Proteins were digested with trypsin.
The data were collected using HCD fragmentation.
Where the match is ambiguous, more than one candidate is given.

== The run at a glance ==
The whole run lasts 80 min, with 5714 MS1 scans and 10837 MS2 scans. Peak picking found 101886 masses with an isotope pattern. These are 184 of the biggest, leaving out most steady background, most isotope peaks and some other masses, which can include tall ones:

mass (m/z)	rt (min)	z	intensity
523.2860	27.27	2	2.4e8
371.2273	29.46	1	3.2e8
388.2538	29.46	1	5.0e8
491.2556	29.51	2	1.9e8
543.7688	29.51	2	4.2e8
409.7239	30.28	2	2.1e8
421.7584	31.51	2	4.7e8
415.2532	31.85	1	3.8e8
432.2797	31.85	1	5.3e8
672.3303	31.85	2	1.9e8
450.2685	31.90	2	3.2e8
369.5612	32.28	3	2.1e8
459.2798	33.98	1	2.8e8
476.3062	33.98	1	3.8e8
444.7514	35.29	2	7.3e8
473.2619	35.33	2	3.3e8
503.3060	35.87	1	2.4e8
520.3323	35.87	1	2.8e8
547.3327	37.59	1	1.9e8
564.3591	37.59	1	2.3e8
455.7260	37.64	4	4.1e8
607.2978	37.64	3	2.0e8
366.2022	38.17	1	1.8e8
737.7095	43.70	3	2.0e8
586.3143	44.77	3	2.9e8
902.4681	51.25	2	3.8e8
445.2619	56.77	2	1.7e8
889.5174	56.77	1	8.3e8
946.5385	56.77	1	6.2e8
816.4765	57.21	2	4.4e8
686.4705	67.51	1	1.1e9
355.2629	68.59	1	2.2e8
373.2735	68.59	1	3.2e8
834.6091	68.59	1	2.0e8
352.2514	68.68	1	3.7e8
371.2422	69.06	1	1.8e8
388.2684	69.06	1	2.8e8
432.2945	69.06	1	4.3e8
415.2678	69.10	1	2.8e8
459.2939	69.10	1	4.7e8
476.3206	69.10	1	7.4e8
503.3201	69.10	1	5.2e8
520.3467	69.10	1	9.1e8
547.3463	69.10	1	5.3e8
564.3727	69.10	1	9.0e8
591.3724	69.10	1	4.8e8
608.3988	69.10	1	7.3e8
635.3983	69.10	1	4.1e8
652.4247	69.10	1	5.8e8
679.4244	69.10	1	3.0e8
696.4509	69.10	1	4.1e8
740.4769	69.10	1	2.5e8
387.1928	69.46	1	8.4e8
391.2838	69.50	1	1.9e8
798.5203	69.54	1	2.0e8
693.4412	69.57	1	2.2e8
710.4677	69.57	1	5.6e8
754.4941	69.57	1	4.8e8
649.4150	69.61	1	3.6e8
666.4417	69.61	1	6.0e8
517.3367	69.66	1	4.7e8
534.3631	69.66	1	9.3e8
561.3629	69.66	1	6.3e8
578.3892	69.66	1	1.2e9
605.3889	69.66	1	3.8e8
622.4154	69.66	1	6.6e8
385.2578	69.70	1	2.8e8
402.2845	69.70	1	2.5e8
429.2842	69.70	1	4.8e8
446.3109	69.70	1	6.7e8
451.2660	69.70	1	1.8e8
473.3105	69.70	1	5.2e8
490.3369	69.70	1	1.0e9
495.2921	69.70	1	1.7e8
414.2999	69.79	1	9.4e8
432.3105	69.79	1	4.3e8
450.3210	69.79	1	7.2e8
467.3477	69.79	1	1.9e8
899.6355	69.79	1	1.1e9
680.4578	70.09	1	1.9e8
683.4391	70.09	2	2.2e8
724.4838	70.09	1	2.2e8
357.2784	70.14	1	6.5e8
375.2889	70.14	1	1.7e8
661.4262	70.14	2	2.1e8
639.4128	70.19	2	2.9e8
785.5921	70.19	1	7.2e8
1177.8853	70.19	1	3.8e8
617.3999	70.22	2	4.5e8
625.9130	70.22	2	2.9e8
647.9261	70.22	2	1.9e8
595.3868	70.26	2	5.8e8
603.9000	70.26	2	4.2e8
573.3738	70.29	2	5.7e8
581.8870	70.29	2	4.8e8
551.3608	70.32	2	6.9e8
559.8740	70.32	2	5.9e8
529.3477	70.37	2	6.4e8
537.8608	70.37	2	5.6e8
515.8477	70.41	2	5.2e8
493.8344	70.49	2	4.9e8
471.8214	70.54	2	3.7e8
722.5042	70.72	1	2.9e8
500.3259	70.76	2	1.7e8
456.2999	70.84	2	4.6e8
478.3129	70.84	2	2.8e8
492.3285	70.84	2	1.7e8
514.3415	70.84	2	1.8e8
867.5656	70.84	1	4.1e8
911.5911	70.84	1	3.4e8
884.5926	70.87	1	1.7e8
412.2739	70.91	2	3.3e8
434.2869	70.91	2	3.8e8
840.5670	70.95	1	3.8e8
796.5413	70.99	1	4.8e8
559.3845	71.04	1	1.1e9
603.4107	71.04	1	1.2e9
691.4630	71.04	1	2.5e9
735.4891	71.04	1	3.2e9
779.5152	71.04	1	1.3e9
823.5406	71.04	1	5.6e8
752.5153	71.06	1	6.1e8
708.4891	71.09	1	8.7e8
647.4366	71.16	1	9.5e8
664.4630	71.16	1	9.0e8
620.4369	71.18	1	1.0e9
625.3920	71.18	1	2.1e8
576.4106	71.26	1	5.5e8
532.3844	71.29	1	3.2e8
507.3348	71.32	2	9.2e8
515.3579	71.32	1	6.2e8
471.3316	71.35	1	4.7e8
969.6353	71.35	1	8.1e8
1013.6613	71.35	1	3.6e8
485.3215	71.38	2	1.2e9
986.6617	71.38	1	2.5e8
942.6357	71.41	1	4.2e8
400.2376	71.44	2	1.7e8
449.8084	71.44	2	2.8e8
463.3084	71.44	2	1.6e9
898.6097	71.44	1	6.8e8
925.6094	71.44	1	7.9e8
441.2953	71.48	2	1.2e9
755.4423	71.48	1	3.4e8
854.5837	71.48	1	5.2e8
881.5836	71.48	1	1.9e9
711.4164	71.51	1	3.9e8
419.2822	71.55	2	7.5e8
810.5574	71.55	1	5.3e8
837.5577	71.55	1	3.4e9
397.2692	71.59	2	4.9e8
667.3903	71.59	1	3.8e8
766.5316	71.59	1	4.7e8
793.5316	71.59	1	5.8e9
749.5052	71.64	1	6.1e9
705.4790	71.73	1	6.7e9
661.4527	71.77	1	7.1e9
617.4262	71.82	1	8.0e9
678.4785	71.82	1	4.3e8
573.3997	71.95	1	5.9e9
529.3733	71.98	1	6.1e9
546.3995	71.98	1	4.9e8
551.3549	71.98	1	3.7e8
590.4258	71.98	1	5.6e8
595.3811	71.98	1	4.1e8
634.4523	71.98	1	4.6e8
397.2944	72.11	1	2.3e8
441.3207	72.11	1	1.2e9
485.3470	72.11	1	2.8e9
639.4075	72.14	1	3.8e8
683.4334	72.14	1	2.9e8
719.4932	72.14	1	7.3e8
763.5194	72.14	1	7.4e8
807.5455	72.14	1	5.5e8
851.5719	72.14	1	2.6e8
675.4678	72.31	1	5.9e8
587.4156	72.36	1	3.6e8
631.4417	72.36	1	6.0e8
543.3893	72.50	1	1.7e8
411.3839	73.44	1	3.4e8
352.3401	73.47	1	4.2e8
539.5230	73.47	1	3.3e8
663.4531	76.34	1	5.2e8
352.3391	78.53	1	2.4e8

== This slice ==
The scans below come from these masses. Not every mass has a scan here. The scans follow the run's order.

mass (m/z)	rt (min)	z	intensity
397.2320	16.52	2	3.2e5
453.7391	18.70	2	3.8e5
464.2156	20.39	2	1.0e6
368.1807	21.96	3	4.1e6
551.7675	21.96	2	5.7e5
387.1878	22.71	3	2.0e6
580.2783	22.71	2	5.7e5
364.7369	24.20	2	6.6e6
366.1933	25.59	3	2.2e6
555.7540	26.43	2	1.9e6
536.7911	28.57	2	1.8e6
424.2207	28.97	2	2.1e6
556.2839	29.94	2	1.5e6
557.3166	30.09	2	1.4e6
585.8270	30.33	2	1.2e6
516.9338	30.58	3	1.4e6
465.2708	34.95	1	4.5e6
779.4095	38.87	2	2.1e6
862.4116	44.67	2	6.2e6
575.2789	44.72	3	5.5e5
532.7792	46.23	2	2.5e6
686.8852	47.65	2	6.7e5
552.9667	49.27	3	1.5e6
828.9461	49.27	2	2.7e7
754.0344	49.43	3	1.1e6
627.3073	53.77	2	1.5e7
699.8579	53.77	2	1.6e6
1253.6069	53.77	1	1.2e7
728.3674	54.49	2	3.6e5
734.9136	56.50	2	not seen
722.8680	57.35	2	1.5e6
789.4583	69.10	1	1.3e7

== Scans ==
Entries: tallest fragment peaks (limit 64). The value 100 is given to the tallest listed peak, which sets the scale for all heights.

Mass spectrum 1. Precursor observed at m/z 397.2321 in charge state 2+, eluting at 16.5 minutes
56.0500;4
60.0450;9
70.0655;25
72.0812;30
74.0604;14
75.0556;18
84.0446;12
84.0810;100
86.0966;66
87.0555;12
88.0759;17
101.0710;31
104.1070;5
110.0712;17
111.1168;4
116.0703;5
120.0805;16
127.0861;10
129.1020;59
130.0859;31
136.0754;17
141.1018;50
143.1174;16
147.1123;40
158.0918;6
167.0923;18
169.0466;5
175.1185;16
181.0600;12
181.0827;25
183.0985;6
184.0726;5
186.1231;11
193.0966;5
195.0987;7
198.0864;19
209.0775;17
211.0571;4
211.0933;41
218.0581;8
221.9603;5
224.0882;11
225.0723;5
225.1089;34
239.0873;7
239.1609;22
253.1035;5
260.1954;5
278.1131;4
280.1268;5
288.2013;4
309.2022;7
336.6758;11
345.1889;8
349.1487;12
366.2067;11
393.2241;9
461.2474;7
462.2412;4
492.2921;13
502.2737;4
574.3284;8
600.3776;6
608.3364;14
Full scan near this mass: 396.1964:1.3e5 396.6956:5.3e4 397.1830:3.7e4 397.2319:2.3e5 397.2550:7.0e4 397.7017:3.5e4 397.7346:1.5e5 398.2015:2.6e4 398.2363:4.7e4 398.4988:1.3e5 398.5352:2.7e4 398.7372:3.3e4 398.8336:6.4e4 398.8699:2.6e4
Peptide call: no reliable match

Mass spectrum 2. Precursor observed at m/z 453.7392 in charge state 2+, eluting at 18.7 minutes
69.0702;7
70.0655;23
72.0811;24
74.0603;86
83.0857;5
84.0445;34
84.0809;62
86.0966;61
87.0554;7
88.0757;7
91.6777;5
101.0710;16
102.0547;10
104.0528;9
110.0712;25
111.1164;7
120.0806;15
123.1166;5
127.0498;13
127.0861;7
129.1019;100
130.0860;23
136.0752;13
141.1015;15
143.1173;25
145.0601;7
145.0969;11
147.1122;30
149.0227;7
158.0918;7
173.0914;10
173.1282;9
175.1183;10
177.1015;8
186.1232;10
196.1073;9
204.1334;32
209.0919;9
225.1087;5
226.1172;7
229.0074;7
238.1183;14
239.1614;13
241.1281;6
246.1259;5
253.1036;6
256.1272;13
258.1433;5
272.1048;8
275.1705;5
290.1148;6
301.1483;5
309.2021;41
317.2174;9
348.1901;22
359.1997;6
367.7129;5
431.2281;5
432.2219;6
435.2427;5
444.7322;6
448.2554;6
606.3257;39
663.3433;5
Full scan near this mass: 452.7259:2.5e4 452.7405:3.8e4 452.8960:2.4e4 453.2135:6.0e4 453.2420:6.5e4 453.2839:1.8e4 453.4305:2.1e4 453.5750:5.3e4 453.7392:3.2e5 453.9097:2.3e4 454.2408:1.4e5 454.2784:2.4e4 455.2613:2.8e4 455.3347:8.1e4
Peptide call: [Carbamidomethyl]-DKGTMLGK (prob. 65%) / D[Carbamidomethyl]KGTMLGK (prob. 5%)
These differ only in where the modification sits.
Fragment annotation under the best match: 74.0603 [imm T], 84.0809 [imm K-17], 86.0966 [imm L/I], 104.0528 [imm M], 129.1019 [y1-18], 130.0860 [y1-17], 145.0601 [a1], 147.1122 [y1], 186.1232 [y2-18], 204.1334 [y2], 272.1048 [internal GTM-18], 290.1148 [internal GTM], 301.1483 [b2], 317.2174 [y3], 359.1997 [y7-17^2+], 367.7129 [y7^2+], 431.2281 [y4-17], 444.7322 [precursor-18^2+], 448.2554 [y4], 606.3257 [y6]

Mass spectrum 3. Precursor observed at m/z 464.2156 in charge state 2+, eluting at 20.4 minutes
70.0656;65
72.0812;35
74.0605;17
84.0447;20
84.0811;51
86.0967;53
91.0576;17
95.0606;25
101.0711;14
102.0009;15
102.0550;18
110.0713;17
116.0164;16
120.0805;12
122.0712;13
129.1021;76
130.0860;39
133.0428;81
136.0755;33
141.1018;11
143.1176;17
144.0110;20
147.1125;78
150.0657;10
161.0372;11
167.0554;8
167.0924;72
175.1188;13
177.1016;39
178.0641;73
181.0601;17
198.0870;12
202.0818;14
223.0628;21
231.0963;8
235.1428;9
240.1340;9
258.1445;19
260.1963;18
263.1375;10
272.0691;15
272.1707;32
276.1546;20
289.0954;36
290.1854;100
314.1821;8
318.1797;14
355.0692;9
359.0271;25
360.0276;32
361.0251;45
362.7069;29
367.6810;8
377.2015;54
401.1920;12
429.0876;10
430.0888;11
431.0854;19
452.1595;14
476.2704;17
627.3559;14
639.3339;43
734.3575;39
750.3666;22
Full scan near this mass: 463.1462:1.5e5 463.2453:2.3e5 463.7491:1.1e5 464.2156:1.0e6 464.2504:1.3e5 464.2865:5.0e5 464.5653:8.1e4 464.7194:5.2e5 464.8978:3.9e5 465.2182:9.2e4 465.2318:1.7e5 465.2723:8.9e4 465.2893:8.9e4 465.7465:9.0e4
Peptide call: C[Carbamidomethyl]QYVTEK (prob. 99%)
Fragment annotation: 72.0812 [imm V], 74.0605 [imm T], 84.0447 [imm E-18], 84.0811 [imm K-17], 101.0711 [imm Q], 102.0550 [imm E], 129.1021 [y1-18], 130.0860 [y1-17], 133.0428 [a1], 136.0755 [imm Y], 147.1125 [y1], 258.1445 [y2-18], 272.0691 [b2-17], 276.1546 [y2], 289.0954 [b2], 377.2015 [y3], 452.1595 [b3], 476.2704 [y4], 639.3339 [y5], 750.3666 [y6-17]

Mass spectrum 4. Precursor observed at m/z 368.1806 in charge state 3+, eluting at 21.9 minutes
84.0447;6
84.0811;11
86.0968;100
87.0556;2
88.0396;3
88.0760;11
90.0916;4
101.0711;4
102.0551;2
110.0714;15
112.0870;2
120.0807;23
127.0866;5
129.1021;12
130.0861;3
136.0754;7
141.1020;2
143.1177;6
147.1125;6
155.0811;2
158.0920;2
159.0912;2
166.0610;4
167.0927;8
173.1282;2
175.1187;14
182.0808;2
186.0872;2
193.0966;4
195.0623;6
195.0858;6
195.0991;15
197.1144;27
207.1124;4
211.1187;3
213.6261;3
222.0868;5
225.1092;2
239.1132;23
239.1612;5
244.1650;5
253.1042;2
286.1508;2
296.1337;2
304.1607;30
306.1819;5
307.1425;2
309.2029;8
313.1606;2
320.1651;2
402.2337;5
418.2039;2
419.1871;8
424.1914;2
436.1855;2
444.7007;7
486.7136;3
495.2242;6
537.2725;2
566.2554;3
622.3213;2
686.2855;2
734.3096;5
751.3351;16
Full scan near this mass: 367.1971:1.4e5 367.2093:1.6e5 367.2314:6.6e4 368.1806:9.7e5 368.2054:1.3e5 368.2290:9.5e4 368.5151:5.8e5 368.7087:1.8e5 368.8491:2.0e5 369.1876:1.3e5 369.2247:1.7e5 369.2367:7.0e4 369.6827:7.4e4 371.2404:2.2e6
Peptide call: ITHGQFDER (prob. 99%)
Fragment annotation: 84.0447 [imm E-18], 86.0968 [imm L/I], 88.0396 [imm D], 101.0711 [imm Q], 102.0551 [imm E], 110.0714 [imm H], 112.0870 [imm R-17], 120.0807 [imm F], 158.0920 [y1-17], 167.0927 [internal HG-28], 175.1187 [y1], 186.0872 [internal GQ], 195.0858 [internal HG], 211.1187 [internal TH-28], 239.1132 [internal TH], 286.1508 [y2-18], 296.1337 [internal THG], 304.1607 [y2], 419.1871 [y3], 424.1914 [internal THGQ], 436.1855 [y7-17^2+], 444.7007 [y7^2+], 486.7136 [y8-17^2+], 495.2242 [y8^2+], 537.2725 [b5], 566.2554 [y4], 734.3096 [y6-17], 751.3351 [y6]

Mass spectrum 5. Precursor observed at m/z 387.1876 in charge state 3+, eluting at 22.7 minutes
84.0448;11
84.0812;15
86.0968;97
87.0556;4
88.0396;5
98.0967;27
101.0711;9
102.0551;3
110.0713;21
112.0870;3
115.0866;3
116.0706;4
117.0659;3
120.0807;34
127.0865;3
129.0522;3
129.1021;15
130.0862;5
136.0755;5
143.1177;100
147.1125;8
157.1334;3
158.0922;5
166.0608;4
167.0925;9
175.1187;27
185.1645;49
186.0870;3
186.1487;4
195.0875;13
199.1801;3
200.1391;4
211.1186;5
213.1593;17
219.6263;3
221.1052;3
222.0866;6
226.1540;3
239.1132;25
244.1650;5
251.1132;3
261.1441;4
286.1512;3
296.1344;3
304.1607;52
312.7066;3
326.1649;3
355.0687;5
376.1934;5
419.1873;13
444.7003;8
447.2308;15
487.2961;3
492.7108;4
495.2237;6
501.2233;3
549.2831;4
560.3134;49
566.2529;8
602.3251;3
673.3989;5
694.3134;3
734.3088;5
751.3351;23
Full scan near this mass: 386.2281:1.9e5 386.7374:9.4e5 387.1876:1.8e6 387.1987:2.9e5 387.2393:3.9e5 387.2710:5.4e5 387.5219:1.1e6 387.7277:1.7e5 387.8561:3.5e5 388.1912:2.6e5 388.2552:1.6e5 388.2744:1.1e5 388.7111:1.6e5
Against scan 4, this peptide measures about 57.02 Da heavier. Shared peaks include scan 4's y1, y2, y3, y4, y6, y7^2+ and y8^2+.
Peptide call: [Carbamidomethyl]-ITHGQFDER (prob. 85%)
Fragment annotation: 84.0448 [imm E-18], 86.0968 [imm L/I], 88.0396 [imm D], 101.0711 [imm Q], 102.0551 [imm E], 110.0713 [imm H], 112.0870 [imm R-17], 120.0807 [imm F], 143.1177 [a1], 158.0922 [y1-17], 167.0925 [internal HG-28], 175.1187 [y1], 186.0870 [internal GQ], 195.0875 [internal HG], 211.1186 [internal TH-28], 239.1132 [internal TH], 244.1650 [a2], 286.1512 [y2-18], 296.1344 [internal THG], 304.1607 [y2], 419.1873 [y3], 444.7003 [y7^2+], 495.2237 [y8^2+], 566.2529 [y4], 694.3134 [y5], 734.3088 [y6-17], 751.3351 [y6]

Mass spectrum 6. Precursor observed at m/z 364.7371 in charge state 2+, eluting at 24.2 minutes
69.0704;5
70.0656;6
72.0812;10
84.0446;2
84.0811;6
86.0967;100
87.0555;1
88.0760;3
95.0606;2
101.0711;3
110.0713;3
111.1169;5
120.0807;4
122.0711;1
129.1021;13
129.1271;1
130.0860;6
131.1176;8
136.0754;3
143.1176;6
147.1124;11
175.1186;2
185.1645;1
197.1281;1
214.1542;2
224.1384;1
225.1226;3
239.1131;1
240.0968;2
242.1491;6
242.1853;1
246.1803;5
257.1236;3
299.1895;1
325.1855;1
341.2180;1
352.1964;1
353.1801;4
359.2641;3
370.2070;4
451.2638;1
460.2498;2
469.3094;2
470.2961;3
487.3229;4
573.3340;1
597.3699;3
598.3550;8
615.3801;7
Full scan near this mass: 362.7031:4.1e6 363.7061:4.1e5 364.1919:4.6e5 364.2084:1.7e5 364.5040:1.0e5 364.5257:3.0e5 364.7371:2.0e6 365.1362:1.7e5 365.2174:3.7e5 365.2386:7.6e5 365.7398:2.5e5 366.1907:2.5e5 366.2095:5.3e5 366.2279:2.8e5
Peptide call: unknown

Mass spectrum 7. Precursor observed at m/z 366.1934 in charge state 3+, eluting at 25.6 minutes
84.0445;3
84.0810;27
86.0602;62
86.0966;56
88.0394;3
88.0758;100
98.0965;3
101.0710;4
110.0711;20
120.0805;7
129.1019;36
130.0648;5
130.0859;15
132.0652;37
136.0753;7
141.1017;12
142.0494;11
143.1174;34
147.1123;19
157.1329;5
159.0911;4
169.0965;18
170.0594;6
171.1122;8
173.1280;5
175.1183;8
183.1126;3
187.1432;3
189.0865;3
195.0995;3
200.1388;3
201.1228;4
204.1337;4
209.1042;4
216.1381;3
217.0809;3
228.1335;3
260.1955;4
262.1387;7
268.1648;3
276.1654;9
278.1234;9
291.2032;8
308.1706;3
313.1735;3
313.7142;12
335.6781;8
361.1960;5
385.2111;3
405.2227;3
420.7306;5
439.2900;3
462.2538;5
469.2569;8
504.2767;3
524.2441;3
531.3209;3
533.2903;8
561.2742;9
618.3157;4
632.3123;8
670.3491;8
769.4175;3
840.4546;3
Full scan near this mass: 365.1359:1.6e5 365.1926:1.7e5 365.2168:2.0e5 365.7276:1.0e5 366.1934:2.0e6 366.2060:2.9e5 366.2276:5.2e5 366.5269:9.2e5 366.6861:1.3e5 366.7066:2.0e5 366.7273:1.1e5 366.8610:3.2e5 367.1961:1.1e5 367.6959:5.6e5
Peptide call: IGFTGSTEVGK isolated at M+1 (prob. 30%)
Fragment annotation: 84.0445 [imm E-18], 84.0810 [imm K-17], 86.0966 [imm L/I], 120.0805 [imm F], 129.1019 [y1-18], 130.0859 [y1-17], 143.1174 [a2], 147.1123 [y1], 171.1122 [b2], 204.1337 [y2], 533.2903 [y5]

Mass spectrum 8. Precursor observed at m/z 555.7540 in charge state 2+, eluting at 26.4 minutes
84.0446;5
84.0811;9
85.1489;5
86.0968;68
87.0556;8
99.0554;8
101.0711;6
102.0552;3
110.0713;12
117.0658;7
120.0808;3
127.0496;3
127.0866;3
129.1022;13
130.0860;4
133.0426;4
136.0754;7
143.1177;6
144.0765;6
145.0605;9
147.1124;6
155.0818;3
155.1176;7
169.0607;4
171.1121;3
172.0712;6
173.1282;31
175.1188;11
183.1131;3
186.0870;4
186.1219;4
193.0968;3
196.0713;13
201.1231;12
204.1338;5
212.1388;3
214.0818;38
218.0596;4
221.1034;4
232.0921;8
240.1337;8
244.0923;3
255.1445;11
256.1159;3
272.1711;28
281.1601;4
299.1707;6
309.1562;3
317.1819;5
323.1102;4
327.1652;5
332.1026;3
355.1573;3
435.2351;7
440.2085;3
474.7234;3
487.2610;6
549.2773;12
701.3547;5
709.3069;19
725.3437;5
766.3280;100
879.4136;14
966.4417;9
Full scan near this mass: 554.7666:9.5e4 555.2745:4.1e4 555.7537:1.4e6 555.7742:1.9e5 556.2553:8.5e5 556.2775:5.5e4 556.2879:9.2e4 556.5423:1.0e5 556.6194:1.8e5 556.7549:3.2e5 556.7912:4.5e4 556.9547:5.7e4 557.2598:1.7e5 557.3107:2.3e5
Peptide call: GSSLGC[Carbamidomethyl]NYPR (prob. 99%)
Fragment annotation: 86.0968 [imm L/I], 87.0556 [imm N], 117.0658 [a2], 127.0496 [b2-18], 133.0426 [imm C(cam)], 136.0754 [imm Y], 143.1177 [internal LG-28], 145.0605 [b2], 171.1121 [internal LG], 173.1282 [internal SL-28], 175.1188 [y1], 183.1131 [internal SL-18], 201.1231 [internal SL], 214.0818 [b3-18], 218.0596 [internal GC[Carbamidomethyl]], 232.0921 [b3], 255.1445 [y2-17], 272.1711 [y2], 327.1652 [b4-18], 332.1026 [internal GC[Carbamidomethyl]N], 355.1573 [y5^2+], 435.2351 [y3], 440.2085 [y7^2+], 474.7234 [y8-18^2+], 549.2773 [y4], 709.3069 [y5], 766.3280 [y6], 879.4136 [y7], 966.4417 [y8]

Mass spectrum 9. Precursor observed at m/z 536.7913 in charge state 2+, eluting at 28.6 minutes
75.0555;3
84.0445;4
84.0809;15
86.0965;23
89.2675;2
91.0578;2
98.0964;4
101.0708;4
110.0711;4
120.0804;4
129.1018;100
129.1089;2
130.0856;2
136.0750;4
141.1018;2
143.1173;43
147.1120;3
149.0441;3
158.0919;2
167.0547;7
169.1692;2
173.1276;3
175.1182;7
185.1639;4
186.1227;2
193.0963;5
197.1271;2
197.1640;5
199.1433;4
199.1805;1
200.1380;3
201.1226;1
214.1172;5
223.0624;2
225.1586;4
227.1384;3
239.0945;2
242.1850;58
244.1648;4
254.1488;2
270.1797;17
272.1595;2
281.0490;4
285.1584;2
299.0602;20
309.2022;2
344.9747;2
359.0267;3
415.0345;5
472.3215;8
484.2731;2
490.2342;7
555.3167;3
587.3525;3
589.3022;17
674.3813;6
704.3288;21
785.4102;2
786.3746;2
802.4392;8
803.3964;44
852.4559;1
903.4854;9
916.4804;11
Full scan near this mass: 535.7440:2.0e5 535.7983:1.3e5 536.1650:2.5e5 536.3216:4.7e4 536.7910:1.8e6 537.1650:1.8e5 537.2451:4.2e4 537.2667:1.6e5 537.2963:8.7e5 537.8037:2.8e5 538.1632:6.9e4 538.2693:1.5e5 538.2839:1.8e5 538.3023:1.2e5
Peptide call: [Carbamidomethyl]-VLVDVSNNR (prob. 85%)
Fragment annotation: 86.0965 [imm L/I], 129.1018 [a1], 158.0919 [y1-17], 175.1182 [y1], 242.1850 [a2], 270.1797 [b2], 484.2731 [b4], 490.2342 [y4], 589.3022 [y5], 704.3288 [y6], 786.3746 [y7-17], 803.3964 [y7], 916.4804 [y8]

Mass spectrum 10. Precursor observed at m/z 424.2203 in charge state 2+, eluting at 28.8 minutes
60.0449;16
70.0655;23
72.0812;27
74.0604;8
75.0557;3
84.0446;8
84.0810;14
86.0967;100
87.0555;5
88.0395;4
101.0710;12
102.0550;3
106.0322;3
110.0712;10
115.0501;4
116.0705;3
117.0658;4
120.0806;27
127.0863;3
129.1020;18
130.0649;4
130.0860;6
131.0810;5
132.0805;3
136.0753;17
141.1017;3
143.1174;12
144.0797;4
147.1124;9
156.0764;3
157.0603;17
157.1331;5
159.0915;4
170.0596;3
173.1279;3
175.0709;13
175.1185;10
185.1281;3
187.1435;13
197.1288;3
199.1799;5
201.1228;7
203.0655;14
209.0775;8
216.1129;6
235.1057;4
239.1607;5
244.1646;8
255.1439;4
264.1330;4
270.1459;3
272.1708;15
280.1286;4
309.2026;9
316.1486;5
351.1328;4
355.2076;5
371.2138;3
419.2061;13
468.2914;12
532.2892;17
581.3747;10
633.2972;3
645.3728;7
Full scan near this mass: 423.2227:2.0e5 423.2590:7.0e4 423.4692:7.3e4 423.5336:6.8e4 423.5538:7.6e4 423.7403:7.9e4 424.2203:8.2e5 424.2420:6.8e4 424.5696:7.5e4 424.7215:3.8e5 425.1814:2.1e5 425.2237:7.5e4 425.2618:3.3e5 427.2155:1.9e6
Peptide call: SDLLM[Oxidation]PR (prob. 99%)
Fragment annotation: 60.0449 [a1], 70.0655 [imm P], 86.0967 [imm L/I], 88.0395 [imm D], 175.0709 [a2], 175.1185 [y1], 203.0655 [b2], 255.1439 [y2-17], 272.1708 [y2], 316.1486 [b3], 355.2076 [y3-64], 419.2061 [y3], 468.2914 [y4-64], 532.2892 [y4], 581.3747 [y5-64], 645.3728 [y5]

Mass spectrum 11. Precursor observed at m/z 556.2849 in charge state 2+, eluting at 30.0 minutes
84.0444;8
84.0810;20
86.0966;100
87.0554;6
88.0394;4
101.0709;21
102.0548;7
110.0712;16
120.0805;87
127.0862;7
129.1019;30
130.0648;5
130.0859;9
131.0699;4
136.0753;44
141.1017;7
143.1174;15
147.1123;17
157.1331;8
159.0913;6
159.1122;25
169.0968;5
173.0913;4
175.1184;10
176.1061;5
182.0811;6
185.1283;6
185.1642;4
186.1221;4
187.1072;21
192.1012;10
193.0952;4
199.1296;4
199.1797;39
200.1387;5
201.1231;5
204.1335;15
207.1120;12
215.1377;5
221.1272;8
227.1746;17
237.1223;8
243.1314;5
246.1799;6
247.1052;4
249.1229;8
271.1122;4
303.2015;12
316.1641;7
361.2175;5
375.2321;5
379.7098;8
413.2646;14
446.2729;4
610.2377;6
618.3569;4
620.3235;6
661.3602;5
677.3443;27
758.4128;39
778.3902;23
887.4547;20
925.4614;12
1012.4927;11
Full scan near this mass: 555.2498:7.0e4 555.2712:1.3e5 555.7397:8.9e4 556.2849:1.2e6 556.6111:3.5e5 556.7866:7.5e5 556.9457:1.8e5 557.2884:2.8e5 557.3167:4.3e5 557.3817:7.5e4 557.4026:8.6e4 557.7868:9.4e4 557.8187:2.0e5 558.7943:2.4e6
Peptide call: VSFTGSTEVGK (prob. 99%)
Fragment annotation: 84.0444 [imm E-18], 84.0810 [imm K-17], 102.0548 [imm E], 120.0805 [imm F], 129.1019 [y1-18], 130.0859 [y1-17], 147.1123 [y1], 159.1122 [a2], 169.0968 [b2-18], 186.1221 [y2-18], 187.1072 [b2], 204.1335 [y2], 303.2015 [y3], 316.1641 [b3-18], 620.3235 [y6], 677.3443 [y7], 778.3902 [y8], 925.4614 [y9], 1012.4927 [y10]

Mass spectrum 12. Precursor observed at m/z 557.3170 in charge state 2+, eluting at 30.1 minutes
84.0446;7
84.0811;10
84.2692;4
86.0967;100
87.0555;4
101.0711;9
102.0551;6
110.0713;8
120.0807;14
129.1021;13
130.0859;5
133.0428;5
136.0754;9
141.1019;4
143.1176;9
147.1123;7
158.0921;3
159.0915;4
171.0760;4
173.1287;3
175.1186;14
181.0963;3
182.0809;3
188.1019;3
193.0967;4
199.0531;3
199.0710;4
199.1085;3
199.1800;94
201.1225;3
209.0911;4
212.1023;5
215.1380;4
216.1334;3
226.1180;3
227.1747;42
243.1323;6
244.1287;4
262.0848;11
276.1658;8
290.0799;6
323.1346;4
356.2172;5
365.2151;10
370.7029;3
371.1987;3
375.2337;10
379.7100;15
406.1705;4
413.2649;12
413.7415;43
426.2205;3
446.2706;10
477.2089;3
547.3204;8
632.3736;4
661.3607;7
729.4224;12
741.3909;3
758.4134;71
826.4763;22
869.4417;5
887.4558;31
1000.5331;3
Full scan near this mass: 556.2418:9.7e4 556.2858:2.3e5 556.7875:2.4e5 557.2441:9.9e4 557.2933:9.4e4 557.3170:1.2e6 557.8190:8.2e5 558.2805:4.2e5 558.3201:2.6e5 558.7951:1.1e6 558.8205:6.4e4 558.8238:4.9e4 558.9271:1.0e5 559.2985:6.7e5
Peptide call: LIEPNTAVTR (prob. 99%)
Fragment annotation: 84.0446 [imm E-18], 86.0967 [imm L/I], 87.0555 [imm N], 102.0551 [imm E], 158.0921 [y1-17], 173.1287 [internal VT-28], 175.1186 [y1], 199.1800 [a2], 201.1225 [internal VT], 212.1023 [internal PN], 215.1380 [internal IE-28], 227.1747 [b2], 243.1323 [internal IE], 276.1658 [y2], 356.2172 [b3], 370.7029 [y7-18^2+], 371.1987 [y7-17^2+], 375.2337 [y3], 379.7100 [y7^2+], 446.2706 [y4], 547.3204 [y5], 661.3607 [y6], 741.3909 [y7-17], 758.4134 [y7], 869.4417 [y8-18], 887.4558 [y8], 1000.5331 [y9]

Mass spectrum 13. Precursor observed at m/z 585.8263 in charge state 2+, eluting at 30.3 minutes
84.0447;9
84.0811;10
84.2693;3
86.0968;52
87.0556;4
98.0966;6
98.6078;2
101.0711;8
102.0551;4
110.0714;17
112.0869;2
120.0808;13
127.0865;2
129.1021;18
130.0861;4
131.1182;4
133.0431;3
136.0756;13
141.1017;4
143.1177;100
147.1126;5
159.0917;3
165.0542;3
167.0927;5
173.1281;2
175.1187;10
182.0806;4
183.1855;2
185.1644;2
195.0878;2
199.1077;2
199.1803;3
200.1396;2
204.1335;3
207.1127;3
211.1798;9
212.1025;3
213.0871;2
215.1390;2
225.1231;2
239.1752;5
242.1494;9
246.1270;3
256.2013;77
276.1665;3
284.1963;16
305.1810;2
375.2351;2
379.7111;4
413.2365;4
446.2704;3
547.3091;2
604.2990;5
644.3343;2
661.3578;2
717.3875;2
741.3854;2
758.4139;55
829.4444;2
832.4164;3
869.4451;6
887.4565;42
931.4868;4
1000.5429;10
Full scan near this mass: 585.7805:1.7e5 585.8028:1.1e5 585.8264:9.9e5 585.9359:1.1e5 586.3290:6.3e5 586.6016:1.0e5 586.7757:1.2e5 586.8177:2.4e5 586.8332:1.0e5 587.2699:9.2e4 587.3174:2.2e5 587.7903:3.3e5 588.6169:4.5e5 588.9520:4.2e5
Compared with scan 12, this peptide measures about 57.02 Da heavier. Recurring here: scan 12's y2, y3, y4, y6, y7, y7^2+, y8 and y9. Moved by the same mass: scan 12's b2 to 284.1963, b3 to 413.2365.
Peptide call: [Carbamidomethyl]-LIEPNTAVTR (prob. 85%)
Fragment annotation: 84.0447 [imm E-18], 86.0968 [imm L/I], 87.0556 [imm N], 102.0551 [imm E], 112.0869 [imm R-17], 143.1177 [a1], 175.1187 [y1], 212.1025 [internal PN], 256.2013 [a2], 276.1665 [y2], 284.1963 [b2], 375.2351 [y3], 379.7111 [y7^2+], 413.2365 [b3], 446.2704 [y4], 644.3343 [y6-17], 661.3578 [y6], 741.3854 [y7-17], 758.4139 [y7], 869.4451 [y8-18], 887.4565 [y8], 1000.5429 [y9]

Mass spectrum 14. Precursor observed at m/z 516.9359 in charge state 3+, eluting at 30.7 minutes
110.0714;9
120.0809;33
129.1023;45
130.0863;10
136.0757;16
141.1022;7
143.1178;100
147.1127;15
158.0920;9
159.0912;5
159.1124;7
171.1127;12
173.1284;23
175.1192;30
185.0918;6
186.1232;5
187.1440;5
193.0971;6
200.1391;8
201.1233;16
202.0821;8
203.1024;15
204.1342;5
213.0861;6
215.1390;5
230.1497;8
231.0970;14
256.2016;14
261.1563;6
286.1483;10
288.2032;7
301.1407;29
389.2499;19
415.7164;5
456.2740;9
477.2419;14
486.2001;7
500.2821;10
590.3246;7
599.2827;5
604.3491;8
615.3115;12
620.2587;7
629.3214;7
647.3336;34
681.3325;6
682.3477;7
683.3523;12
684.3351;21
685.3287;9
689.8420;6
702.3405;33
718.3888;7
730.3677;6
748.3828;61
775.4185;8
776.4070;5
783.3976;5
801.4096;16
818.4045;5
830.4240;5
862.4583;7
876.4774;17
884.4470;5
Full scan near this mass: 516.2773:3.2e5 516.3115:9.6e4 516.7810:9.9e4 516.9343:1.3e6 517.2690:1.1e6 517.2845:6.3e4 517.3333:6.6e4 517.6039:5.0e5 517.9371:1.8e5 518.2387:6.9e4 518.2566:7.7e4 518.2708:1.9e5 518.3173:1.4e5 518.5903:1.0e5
Peptide call: KGLNSDSVTEETLR (prob. 99%)
Fragment annotation: 141.1022 [b3-18^2+], 158.0920 [y1-17], 175.1192 [y1], 186.1232 [b2], 288.2032 [y2], 389.2499 [y3], 415.7164 [y7-17^2+], 500.2821 [b5], 615.3115 [b6], 629.3214 [y5-18], 647.3336 [y5], 684.3351 [b7-18], 702.3405 [b7], 730.3677 [y6-18], 748.3828 [y6], 783.3976 [b8-18], 801.4096 [b8], 830.4240 [y7-17], 884.4470 [b9-18]

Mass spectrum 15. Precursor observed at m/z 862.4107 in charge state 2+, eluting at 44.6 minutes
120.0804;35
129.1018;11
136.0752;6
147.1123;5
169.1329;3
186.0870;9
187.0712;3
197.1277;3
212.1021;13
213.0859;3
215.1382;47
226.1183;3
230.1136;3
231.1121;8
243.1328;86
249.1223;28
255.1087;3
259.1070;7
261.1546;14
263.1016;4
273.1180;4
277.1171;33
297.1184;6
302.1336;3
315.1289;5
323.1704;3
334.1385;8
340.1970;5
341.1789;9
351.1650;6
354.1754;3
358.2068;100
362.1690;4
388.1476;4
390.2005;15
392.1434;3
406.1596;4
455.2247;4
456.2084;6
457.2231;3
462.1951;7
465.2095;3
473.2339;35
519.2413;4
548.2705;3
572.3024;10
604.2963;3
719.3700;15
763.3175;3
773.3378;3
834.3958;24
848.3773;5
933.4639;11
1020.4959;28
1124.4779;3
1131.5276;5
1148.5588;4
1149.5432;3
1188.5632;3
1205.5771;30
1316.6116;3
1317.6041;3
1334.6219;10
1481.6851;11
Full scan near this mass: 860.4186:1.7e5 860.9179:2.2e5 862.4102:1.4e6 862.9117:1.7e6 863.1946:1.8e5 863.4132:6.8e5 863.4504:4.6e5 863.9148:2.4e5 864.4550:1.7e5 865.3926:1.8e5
Peptide call: IEFEGQSVDFVDPNK (prob. 99%)
Fragment annotation: 120.0804 [imm F], 129.1018 [y1-18], 147.1123 [y1], 186.0870 [internal GQ], 187.0712 [internal EG], 212.1021 [internal PN], 213.0859 [internal DP], 215.1382 [a2], 243.1328 [b2], 249.1223 [internal EF-28], 255.1087 [internal GQS-18], 259.1070 [internal EF-18], 261.1546 [y2], 263.1016 [internal DF], 273.1180 [internal GQS], 277.1171 [internal EF], 297.1184 [internal EGQ-18], 302.1336 [internal SVD], 315.1289 [internal EGQ], 334.1385 [internal FEG], 340.1970 [y3-18], 341.1789 [y3-17], 358.2068 [y3], 362.1690 [internal VDF], 388.1476 [internal EFE-18], 390.2005 [b3], 406.1596 [internal EFE], 455.2247 [y4-18], 456.2084 [y4-17], 462.1951 [internal FEGQ], 473.2339 [y4], 519.2413 [b4], 572.3024 [y5], 719.3700 [y6], 773.3378 [b7-18], 834.3958 [y7], 933.4639 [y8], 1020.4959 [y9], 1131.5276 [y10-17], 1148.5588 [y10], 1205.5771 [y11], 1316.6116 [y12-18], 1317.6041 [y12-18 iso1], 1334.6219 [y12], 1481.6851 [y13]

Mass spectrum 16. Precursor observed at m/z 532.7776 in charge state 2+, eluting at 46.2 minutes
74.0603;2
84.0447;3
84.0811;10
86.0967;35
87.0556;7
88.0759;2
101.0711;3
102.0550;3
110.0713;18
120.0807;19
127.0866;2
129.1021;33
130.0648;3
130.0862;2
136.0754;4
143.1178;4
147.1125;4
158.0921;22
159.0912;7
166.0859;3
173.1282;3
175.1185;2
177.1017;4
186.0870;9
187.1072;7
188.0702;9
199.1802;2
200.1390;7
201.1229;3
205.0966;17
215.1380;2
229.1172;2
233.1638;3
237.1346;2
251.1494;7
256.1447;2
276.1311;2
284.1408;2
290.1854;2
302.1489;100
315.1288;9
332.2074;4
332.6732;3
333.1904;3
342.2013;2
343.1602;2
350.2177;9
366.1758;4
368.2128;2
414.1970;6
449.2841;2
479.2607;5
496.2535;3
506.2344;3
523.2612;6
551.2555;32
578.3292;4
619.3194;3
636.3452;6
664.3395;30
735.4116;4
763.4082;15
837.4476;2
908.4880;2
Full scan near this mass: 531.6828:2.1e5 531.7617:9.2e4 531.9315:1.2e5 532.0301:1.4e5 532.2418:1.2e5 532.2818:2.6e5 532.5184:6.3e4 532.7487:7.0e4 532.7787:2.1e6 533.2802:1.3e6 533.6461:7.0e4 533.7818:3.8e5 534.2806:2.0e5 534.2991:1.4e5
Peptide call: no confident match

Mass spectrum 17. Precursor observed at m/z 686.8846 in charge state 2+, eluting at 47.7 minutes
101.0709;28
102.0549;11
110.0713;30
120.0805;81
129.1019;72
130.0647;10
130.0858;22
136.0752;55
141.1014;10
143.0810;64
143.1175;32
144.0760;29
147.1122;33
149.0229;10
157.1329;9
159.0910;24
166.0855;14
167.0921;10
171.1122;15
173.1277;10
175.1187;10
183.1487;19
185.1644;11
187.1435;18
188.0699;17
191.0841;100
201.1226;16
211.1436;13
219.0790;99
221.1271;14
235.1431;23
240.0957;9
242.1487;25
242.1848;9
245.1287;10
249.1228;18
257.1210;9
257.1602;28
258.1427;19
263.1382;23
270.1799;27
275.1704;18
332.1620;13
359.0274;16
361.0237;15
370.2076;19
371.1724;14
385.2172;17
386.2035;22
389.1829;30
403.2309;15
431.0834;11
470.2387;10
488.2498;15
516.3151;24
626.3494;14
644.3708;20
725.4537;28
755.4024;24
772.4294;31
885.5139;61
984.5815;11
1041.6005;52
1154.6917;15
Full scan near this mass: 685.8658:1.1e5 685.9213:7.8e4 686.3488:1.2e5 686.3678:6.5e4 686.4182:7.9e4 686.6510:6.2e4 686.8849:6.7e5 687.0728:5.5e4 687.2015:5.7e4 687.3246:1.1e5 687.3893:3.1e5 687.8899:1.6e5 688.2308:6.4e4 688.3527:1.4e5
Peptide call: SMLGVIQQLQQK (prob. 99%)
Fragment annotation: 101.0709 [imm Q], 129.1019 [y1-18], 130.0858 [y1-17], 143.1175 [internal LG-28], 147.1122 [y1], 171.1122 [internal LG], 191.0841 [a2], 219.0790 [b2], 242.1487 [internal IQ], 245.1287 [internal ML], 257.1602 [y2-18], 258.1427 [y2-17], 270.1799 [internal LGV], 275.1704 [y2], 332.1620 [b3], 370.2076 [internal IQQ], 371.1724 [b4-18], 385.2172 [y3-18], 386.2035 [y3-17], 389.1829 [b4], 403.2309 [y3], 470.2387 [b5-18], 488.2498 [b5], 516.3151 [y4], 644.3708 [y5], 755.4024 [y6-17], 772.4294 [y6], 885.5139 [y7], 984.5815 [y8], 1041.6005 [y9], 1154.6917 [y10]

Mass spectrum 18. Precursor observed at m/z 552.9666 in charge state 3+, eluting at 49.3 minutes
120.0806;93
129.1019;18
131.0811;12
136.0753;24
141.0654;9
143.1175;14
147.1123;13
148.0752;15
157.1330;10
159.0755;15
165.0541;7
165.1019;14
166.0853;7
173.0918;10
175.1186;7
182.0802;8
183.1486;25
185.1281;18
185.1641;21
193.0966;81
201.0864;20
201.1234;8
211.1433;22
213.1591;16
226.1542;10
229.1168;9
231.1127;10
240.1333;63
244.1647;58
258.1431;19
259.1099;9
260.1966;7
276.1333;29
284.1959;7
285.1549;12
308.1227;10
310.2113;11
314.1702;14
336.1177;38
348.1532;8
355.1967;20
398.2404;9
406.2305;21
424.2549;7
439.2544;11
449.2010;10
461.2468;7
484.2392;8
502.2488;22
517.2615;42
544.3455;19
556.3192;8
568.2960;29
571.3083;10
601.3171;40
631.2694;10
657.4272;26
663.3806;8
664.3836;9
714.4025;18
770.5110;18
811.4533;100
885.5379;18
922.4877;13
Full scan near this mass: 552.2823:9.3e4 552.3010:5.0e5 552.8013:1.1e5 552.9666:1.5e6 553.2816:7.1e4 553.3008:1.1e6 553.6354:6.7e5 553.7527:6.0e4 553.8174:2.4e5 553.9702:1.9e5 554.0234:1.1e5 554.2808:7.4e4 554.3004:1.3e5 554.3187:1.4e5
Peptide call: GTVLAEFQPLVEEPK (prob. 99%)
Fragment annotation: 120.0806 [imm F], 129.1019 [y1-18], 131.0811 [a2], 141.0654 [b2-18], 147.1123 [y1], 157.1330 [internal LA-28], 159.0755 [b2], 173.0918 [internal AE-28], 183.1486 [internal PL-28], 185.1281 [internal LA], 185.1641 [internal VL-28], 201.0864 [internal AE], 201.1234 [internal TV], 211.1433 [internal PL], 213.1591 [internal VL], 226.1542 [y2-18], 229.1168 [internal VE], 240.1333 [b3-18], 244.1647 [y2], 258.1431 [b3], 276.1333 [internal FQ], 284.1959 [internal VLA], 310.2113 [internal PLV], 314.1702 [internal LAE], 348.1532 [internal AEF], 355.1967 [y3-18], 406.2305 [y7^2+], 424.2549 [b5-18], 439.2544 [internal PLVE], 484.2392 [y4-18], 502.2488 [y4], 568.2960 [internal PLVEE], 571.3083 [b6], 601.3171 [y5], 714.4025 [y6], 811.4533 [y7], 922.4877 [y8-17]

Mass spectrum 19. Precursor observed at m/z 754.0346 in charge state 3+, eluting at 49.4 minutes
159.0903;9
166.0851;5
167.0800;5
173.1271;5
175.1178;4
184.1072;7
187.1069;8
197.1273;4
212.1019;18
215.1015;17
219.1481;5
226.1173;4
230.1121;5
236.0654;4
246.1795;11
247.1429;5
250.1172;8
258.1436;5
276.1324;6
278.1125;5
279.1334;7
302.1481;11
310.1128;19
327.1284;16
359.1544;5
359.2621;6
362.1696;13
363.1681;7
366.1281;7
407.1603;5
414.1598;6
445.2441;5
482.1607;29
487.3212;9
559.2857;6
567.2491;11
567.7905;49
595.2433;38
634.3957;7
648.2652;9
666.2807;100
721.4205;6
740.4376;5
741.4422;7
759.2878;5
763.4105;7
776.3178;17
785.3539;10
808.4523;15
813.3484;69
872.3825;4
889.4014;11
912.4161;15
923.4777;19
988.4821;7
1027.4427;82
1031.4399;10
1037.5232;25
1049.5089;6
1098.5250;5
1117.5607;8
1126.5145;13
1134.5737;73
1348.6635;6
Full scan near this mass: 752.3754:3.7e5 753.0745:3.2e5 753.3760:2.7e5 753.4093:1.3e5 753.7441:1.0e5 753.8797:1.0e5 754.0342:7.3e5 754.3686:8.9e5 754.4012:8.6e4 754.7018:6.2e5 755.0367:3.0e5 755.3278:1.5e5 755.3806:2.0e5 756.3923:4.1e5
Peptide call: [Carbamidomethyl]-DHGDLAFVDVPNDSSFQIVK (prob. 65%) / DH[Carbamidomethyl]GDLAFVDVPNDSSFQIVK (prob. 10%)
These differ only in where the modification sits.
Fragment annotation under the best match: 184.1072 [internal PN-28], 187.1069 [internal VD-28], 197.1273 [internal VP], 212.1019 [internal PN], 215.1015 [internal VD], 219.1481 [internal FV-28], 246.1795 [y2], 247.1429 [internal FV], 276.1324 [internal FQ], 310.1128 [b2], 327.1284 [internal PND], 359.2621 [y3], 362.1696 [internal FVD], 414.1598 [internal PNDS], 482.1607 [b4], 487.3212 [y4], 567.2491 [a5], 567.7905 [y10^2+], 595.2433 [b5], 648.2652 [b6-18], 666.2807 [b6], 721.4205 [y6], 785.3539 [a7], 808.4523 [y7], 813.3484 [b7], 912.4161 [b8], 923.4777 [y8], 1027.4427 [b9], 1037.5232 [y9], 1126.5145 [b10], 1134.5737 [y10], 1348.6635 [y12]

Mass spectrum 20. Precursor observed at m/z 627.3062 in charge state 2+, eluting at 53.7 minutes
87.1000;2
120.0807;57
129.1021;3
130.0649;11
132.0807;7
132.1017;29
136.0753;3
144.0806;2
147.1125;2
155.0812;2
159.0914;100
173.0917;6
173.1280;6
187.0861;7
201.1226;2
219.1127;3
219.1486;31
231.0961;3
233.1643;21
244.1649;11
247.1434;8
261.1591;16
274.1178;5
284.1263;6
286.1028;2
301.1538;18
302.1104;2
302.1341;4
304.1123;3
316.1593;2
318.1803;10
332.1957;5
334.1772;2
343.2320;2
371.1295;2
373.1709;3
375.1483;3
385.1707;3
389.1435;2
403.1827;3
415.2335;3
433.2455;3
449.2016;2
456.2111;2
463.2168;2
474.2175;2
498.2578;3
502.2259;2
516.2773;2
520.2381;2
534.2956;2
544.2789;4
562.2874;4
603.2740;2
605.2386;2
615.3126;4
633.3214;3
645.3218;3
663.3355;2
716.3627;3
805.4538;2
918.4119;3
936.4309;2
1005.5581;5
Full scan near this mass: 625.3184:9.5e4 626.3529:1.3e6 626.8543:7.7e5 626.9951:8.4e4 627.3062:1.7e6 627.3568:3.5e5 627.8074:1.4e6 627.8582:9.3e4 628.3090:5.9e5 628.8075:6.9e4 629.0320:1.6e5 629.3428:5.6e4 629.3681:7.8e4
Peptide call: LFATEATSDWL (prob. 99%)
Fragment annotation: 120.0807 [imm F], 132.1017 [y1], 155.0812 [internal AT-18], 159.0914 [imm W], 173.0917 [internal AT], 219.1127 [internal FA], 231.0961 [internal TE], 233.1643 [a2], 261.1591 [b2], 274.1178 [internal DW-28], 286.1028 [internal TSD-18], 302.1104 [internal DW], 302.1341 [internal ATE], 304.1123 [internal TSD], 318.1803 [y2], 332.1957 [b3], 373.1709 [internal ATEA], 375.1483 [internal ATSD], 389.1435 [internal SDW], 403.1827 [internal TEAT], 415.2335 [b4-18], 433.2455 [b4], 449.2016 [internal FATE], 502.2259 [y4-18], 520.2381 [y4], 544.2789 [b5-18], 562.2874 [b5], 603.2740 [y5-18], 615.3126 [b6-18], 633.3214 [b6], 716.3627 [b7-18], 918.4119 [b9-18], 936.4309 [b9]

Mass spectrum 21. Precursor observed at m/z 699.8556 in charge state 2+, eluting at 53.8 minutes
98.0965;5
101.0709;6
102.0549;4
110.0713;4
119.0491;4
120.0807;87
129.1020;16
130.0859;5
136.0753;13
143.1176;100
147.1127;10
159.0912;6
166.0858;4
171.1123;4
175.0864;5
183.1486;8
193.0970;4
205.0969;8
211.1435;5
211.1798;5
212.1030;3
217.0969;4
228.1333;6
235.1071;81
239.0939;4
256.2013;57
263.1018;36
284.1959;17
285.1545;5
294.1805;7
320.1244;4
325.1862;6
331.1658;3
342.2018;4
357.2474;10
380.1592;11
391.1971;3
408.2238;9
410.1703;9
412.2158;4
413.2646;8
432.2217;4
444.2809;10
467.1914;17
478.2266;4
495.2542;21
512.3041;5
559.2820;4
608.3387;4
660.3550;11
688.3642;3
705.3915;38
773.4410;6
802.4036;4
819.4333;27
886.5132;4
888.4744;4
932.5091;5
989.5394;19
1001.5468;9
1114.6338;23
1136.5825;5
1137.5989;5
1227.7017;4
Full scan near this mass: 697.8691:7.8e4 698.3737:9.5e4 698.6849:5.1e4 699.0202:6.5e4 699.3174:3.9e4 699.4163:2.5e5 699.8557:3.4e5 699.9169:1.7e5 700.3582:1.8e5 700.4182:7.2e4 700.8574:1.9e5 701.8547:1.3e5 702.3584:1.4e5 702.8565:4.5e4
Peptide call: DFFGINPISNFK (prob. 99%)
Fragment annotation: 120.0807 [imm F], 129.1020 [y1-18], 130.0859 [y1-17], 143.1176 [internal GI-28], 147.1127 [y1], 171.1123 [internal GI], 183.1486 [internal PI-28], 205.0969 [internal FG], 211.1435 [internal PI], 212.1030 [internal NP], 228.1333 [internal IN], 235.1071 [a2], 263.1018 [b2], 285.1545 [internal GIN], 294.1805 [y2], 325.1862 [internal INP], 391.1971 [y3-17], 408.2238 [y3], 410.1703 [b3], 412.2158 [internal NPIS], 432.2217 [internal FGIN], 467.1914 [b4], 478.2266 [y4-17], 495.2542 [y4], 559.2820 [internal PISNF], 608.3387 [y5], 688.3642 [y6-17], 705.3915 [y6], 802.4036 [y7-17], 819.4333 [y7], 932.5091 [y8], 989.5394 [y9]

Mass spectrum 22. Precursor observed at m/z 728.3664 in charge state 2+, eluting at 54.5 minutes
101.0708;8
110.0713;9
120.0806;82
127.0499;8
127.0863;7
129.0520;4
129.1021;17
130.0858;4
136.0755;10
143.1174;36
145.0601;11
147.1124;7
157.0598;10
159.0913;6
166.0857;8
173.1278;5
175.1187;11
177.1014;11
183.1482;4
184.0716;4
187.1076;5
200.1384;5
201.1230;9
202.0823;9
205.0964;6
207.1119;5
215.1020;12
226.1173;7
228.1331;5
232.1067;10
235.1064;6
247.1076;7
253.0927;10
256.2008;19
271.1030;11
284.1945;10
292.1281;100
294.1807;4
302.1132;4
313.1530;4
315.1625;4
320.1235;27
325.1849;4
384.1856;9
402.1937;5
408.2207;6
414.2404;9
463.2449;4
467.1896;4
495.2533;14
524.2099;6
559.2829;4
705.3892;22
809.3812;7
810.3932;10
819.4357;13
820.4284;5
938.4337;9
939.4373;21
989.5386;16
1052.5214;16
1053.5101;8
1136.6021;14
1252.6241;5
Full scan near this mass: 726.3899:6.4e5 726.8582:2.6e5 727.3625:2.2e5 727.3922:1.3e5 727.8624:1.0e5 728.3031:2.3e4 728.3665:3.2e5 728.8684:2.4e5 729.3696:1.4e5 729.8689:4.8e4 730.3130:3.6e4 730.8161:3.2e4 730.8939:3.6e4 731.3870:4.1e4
Relative to scan 21, the neutral mass is about 57.02 Da heavier. Shared peaks include that scan's y1, y2, y3, y4, y6, y7 and y9. Moved by the same mass: that scan's b2 to 320.1235, b3 to 467.1896, b4 to 524.2099.
Peptide call: [Carbamidomethyl]-DFFGINPISNFK (prob. 65%)
Fragment annotation: 120.0806 [imm F], 129.1021 [y1-18], 130.0858 [y1-17], 145.0601 [a1], 147.1124 [y1], 173.1278 [internal IS-28], 177.1014 [internal FG-28], 184.0716 [internal SN-18], 200.1384 [internal IN-28], 201.1230 [internal IS], 202.0823 [internal SN], 205.0964 [internal FG], 228.1331 [internal IN], 292.1281 [a2], 294.1807 [y2], 302.1132 [b2-18], 315.1625 [internal ISN], 320.1235 [b2], 325.1849 [internal INP], 408.2207 [y3], 467.1896 [b3], 495.2533 [y4], 524.2099 [b4], 559.2829 [internal PISNF], 705.3892 [y6], 819.4357 [y7], 989.5386 [y9], 1136.6021 [y10]

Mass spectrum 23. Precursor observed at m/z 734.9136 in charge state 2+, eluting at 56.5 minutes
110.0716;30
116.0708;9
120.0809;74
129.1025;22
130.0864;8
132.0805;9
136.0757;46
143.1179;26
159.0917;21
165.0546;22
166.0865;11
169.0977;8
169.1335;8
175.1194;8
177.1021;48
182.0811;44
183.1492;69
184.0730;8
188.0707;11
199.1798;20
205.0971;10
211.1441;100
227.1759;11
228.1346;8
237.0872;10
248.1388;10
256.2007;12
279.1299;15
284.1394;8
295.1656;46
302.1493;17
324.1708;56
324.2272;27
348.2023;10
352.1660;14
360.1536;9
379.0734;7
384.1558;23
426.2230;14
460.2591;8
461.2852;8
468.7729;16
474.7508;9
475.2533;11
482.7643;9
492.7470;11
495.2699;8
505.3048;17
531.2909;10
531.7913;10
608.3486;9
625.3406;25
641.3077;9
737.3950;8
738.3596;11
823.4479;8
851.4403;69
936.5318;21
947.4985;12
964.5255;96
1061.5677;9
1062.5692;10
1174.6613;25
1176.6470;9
Peptide call: IPLHFENIPLLY (prob. 99%)
Fragment annotation: 110.0716 [imm H], 120.0809 [imm F], 136.0757 [imm Y], 182.0811 [y1], 183.1492 [a2], 199.1798 [internal LL-28], 211.1441 [b2], 227.1759 [internal LL], 228.1346 [internal NI], 295.1656 [y2], 324.2272 [b3], 348.2023 [internal PLH], 426.2230 [b7^2+], 461.2852 [b4], 482.7643 [b8^2+], 495.2699 [internal PLHF], 505.3048 [y4], 531.2909 [b9^2+], 531.7913 [b9^2+ iso1], 608.3486 [b5], 737.3950 [b6], 738.3596 [internal PLHFEN], 823.4479 [a7], 851.4403 [b7], 936.5318 [a8], 947.4985 [b8-17], 964.5255 [b8], 1061.5677 [b9], 1062.5692 [b9 iso1], 1174.6613 [b10]

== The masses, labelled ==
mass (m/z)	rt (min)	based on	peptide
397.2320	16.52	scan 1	no label
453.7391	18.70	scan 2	[Carbamidomethyl]-DKGTMLGK (uncertain)
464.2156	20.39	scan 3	C[Carbamidomethyl]QYVTEK
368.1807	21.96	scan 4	ITHGQFDER
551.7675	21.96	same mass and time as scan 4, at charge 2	ITHGQFDER
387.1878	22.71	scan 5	[Carbamidomethyl]-ITHGQFDER
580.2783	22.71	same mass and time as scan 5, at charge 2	[Carbamidomethyl]-ITHGQFDER
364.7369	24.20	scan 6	no label
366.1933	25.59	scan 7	IGFTGSTEVGK isolated at M+1 (only a guess)
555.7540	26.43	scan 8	GSSLGC[Carbamidomethyl]NYPR
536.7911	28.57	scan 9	[Carbamidomethyl]-VLVDVSNNR
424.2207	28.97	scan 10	SDLLM[Oxidation]PR
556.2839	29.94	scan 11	VSFTGSTEVGK
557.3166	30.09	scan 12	LIEPNTAVTR
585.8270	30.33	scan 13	[Carbamidomethyl]-LIEPNTAVTR
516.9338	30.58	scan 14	KGLNSDSVTEETLR
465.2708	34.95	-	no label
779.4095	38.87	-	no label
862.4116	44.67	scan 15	IEFEGQSVDFVDPNK
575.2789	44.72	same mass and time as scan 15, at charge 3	IEFEGQSVDFVDPNK
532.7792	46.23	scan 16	no label
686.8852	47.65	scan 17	SMLGVIQQLQQK
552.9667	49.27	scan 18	GTVLAEFQPLVEEPK
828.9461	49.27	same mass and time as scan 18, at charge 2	GTVLAEFQPLVEEPK
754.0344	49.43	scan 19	[Carbamidomethyl]-DHGDLAFVDVPNDSSFQIVK (uncertain)
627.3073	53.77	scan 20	LFATEATSDWL
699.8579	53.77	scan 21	DFFGINPISNFK
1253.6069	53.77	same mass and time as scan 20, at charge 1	LFATEATSDWL
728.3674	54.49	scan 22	[Carbamidomethyl]-DFFGINPISNFK (uncertain)
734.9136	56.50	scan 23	IPLHFENIPLLY
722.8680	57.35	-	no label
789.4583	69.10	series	likely a PEG-type polymer or detergent, in a series 44.026 Da apart in neutral mass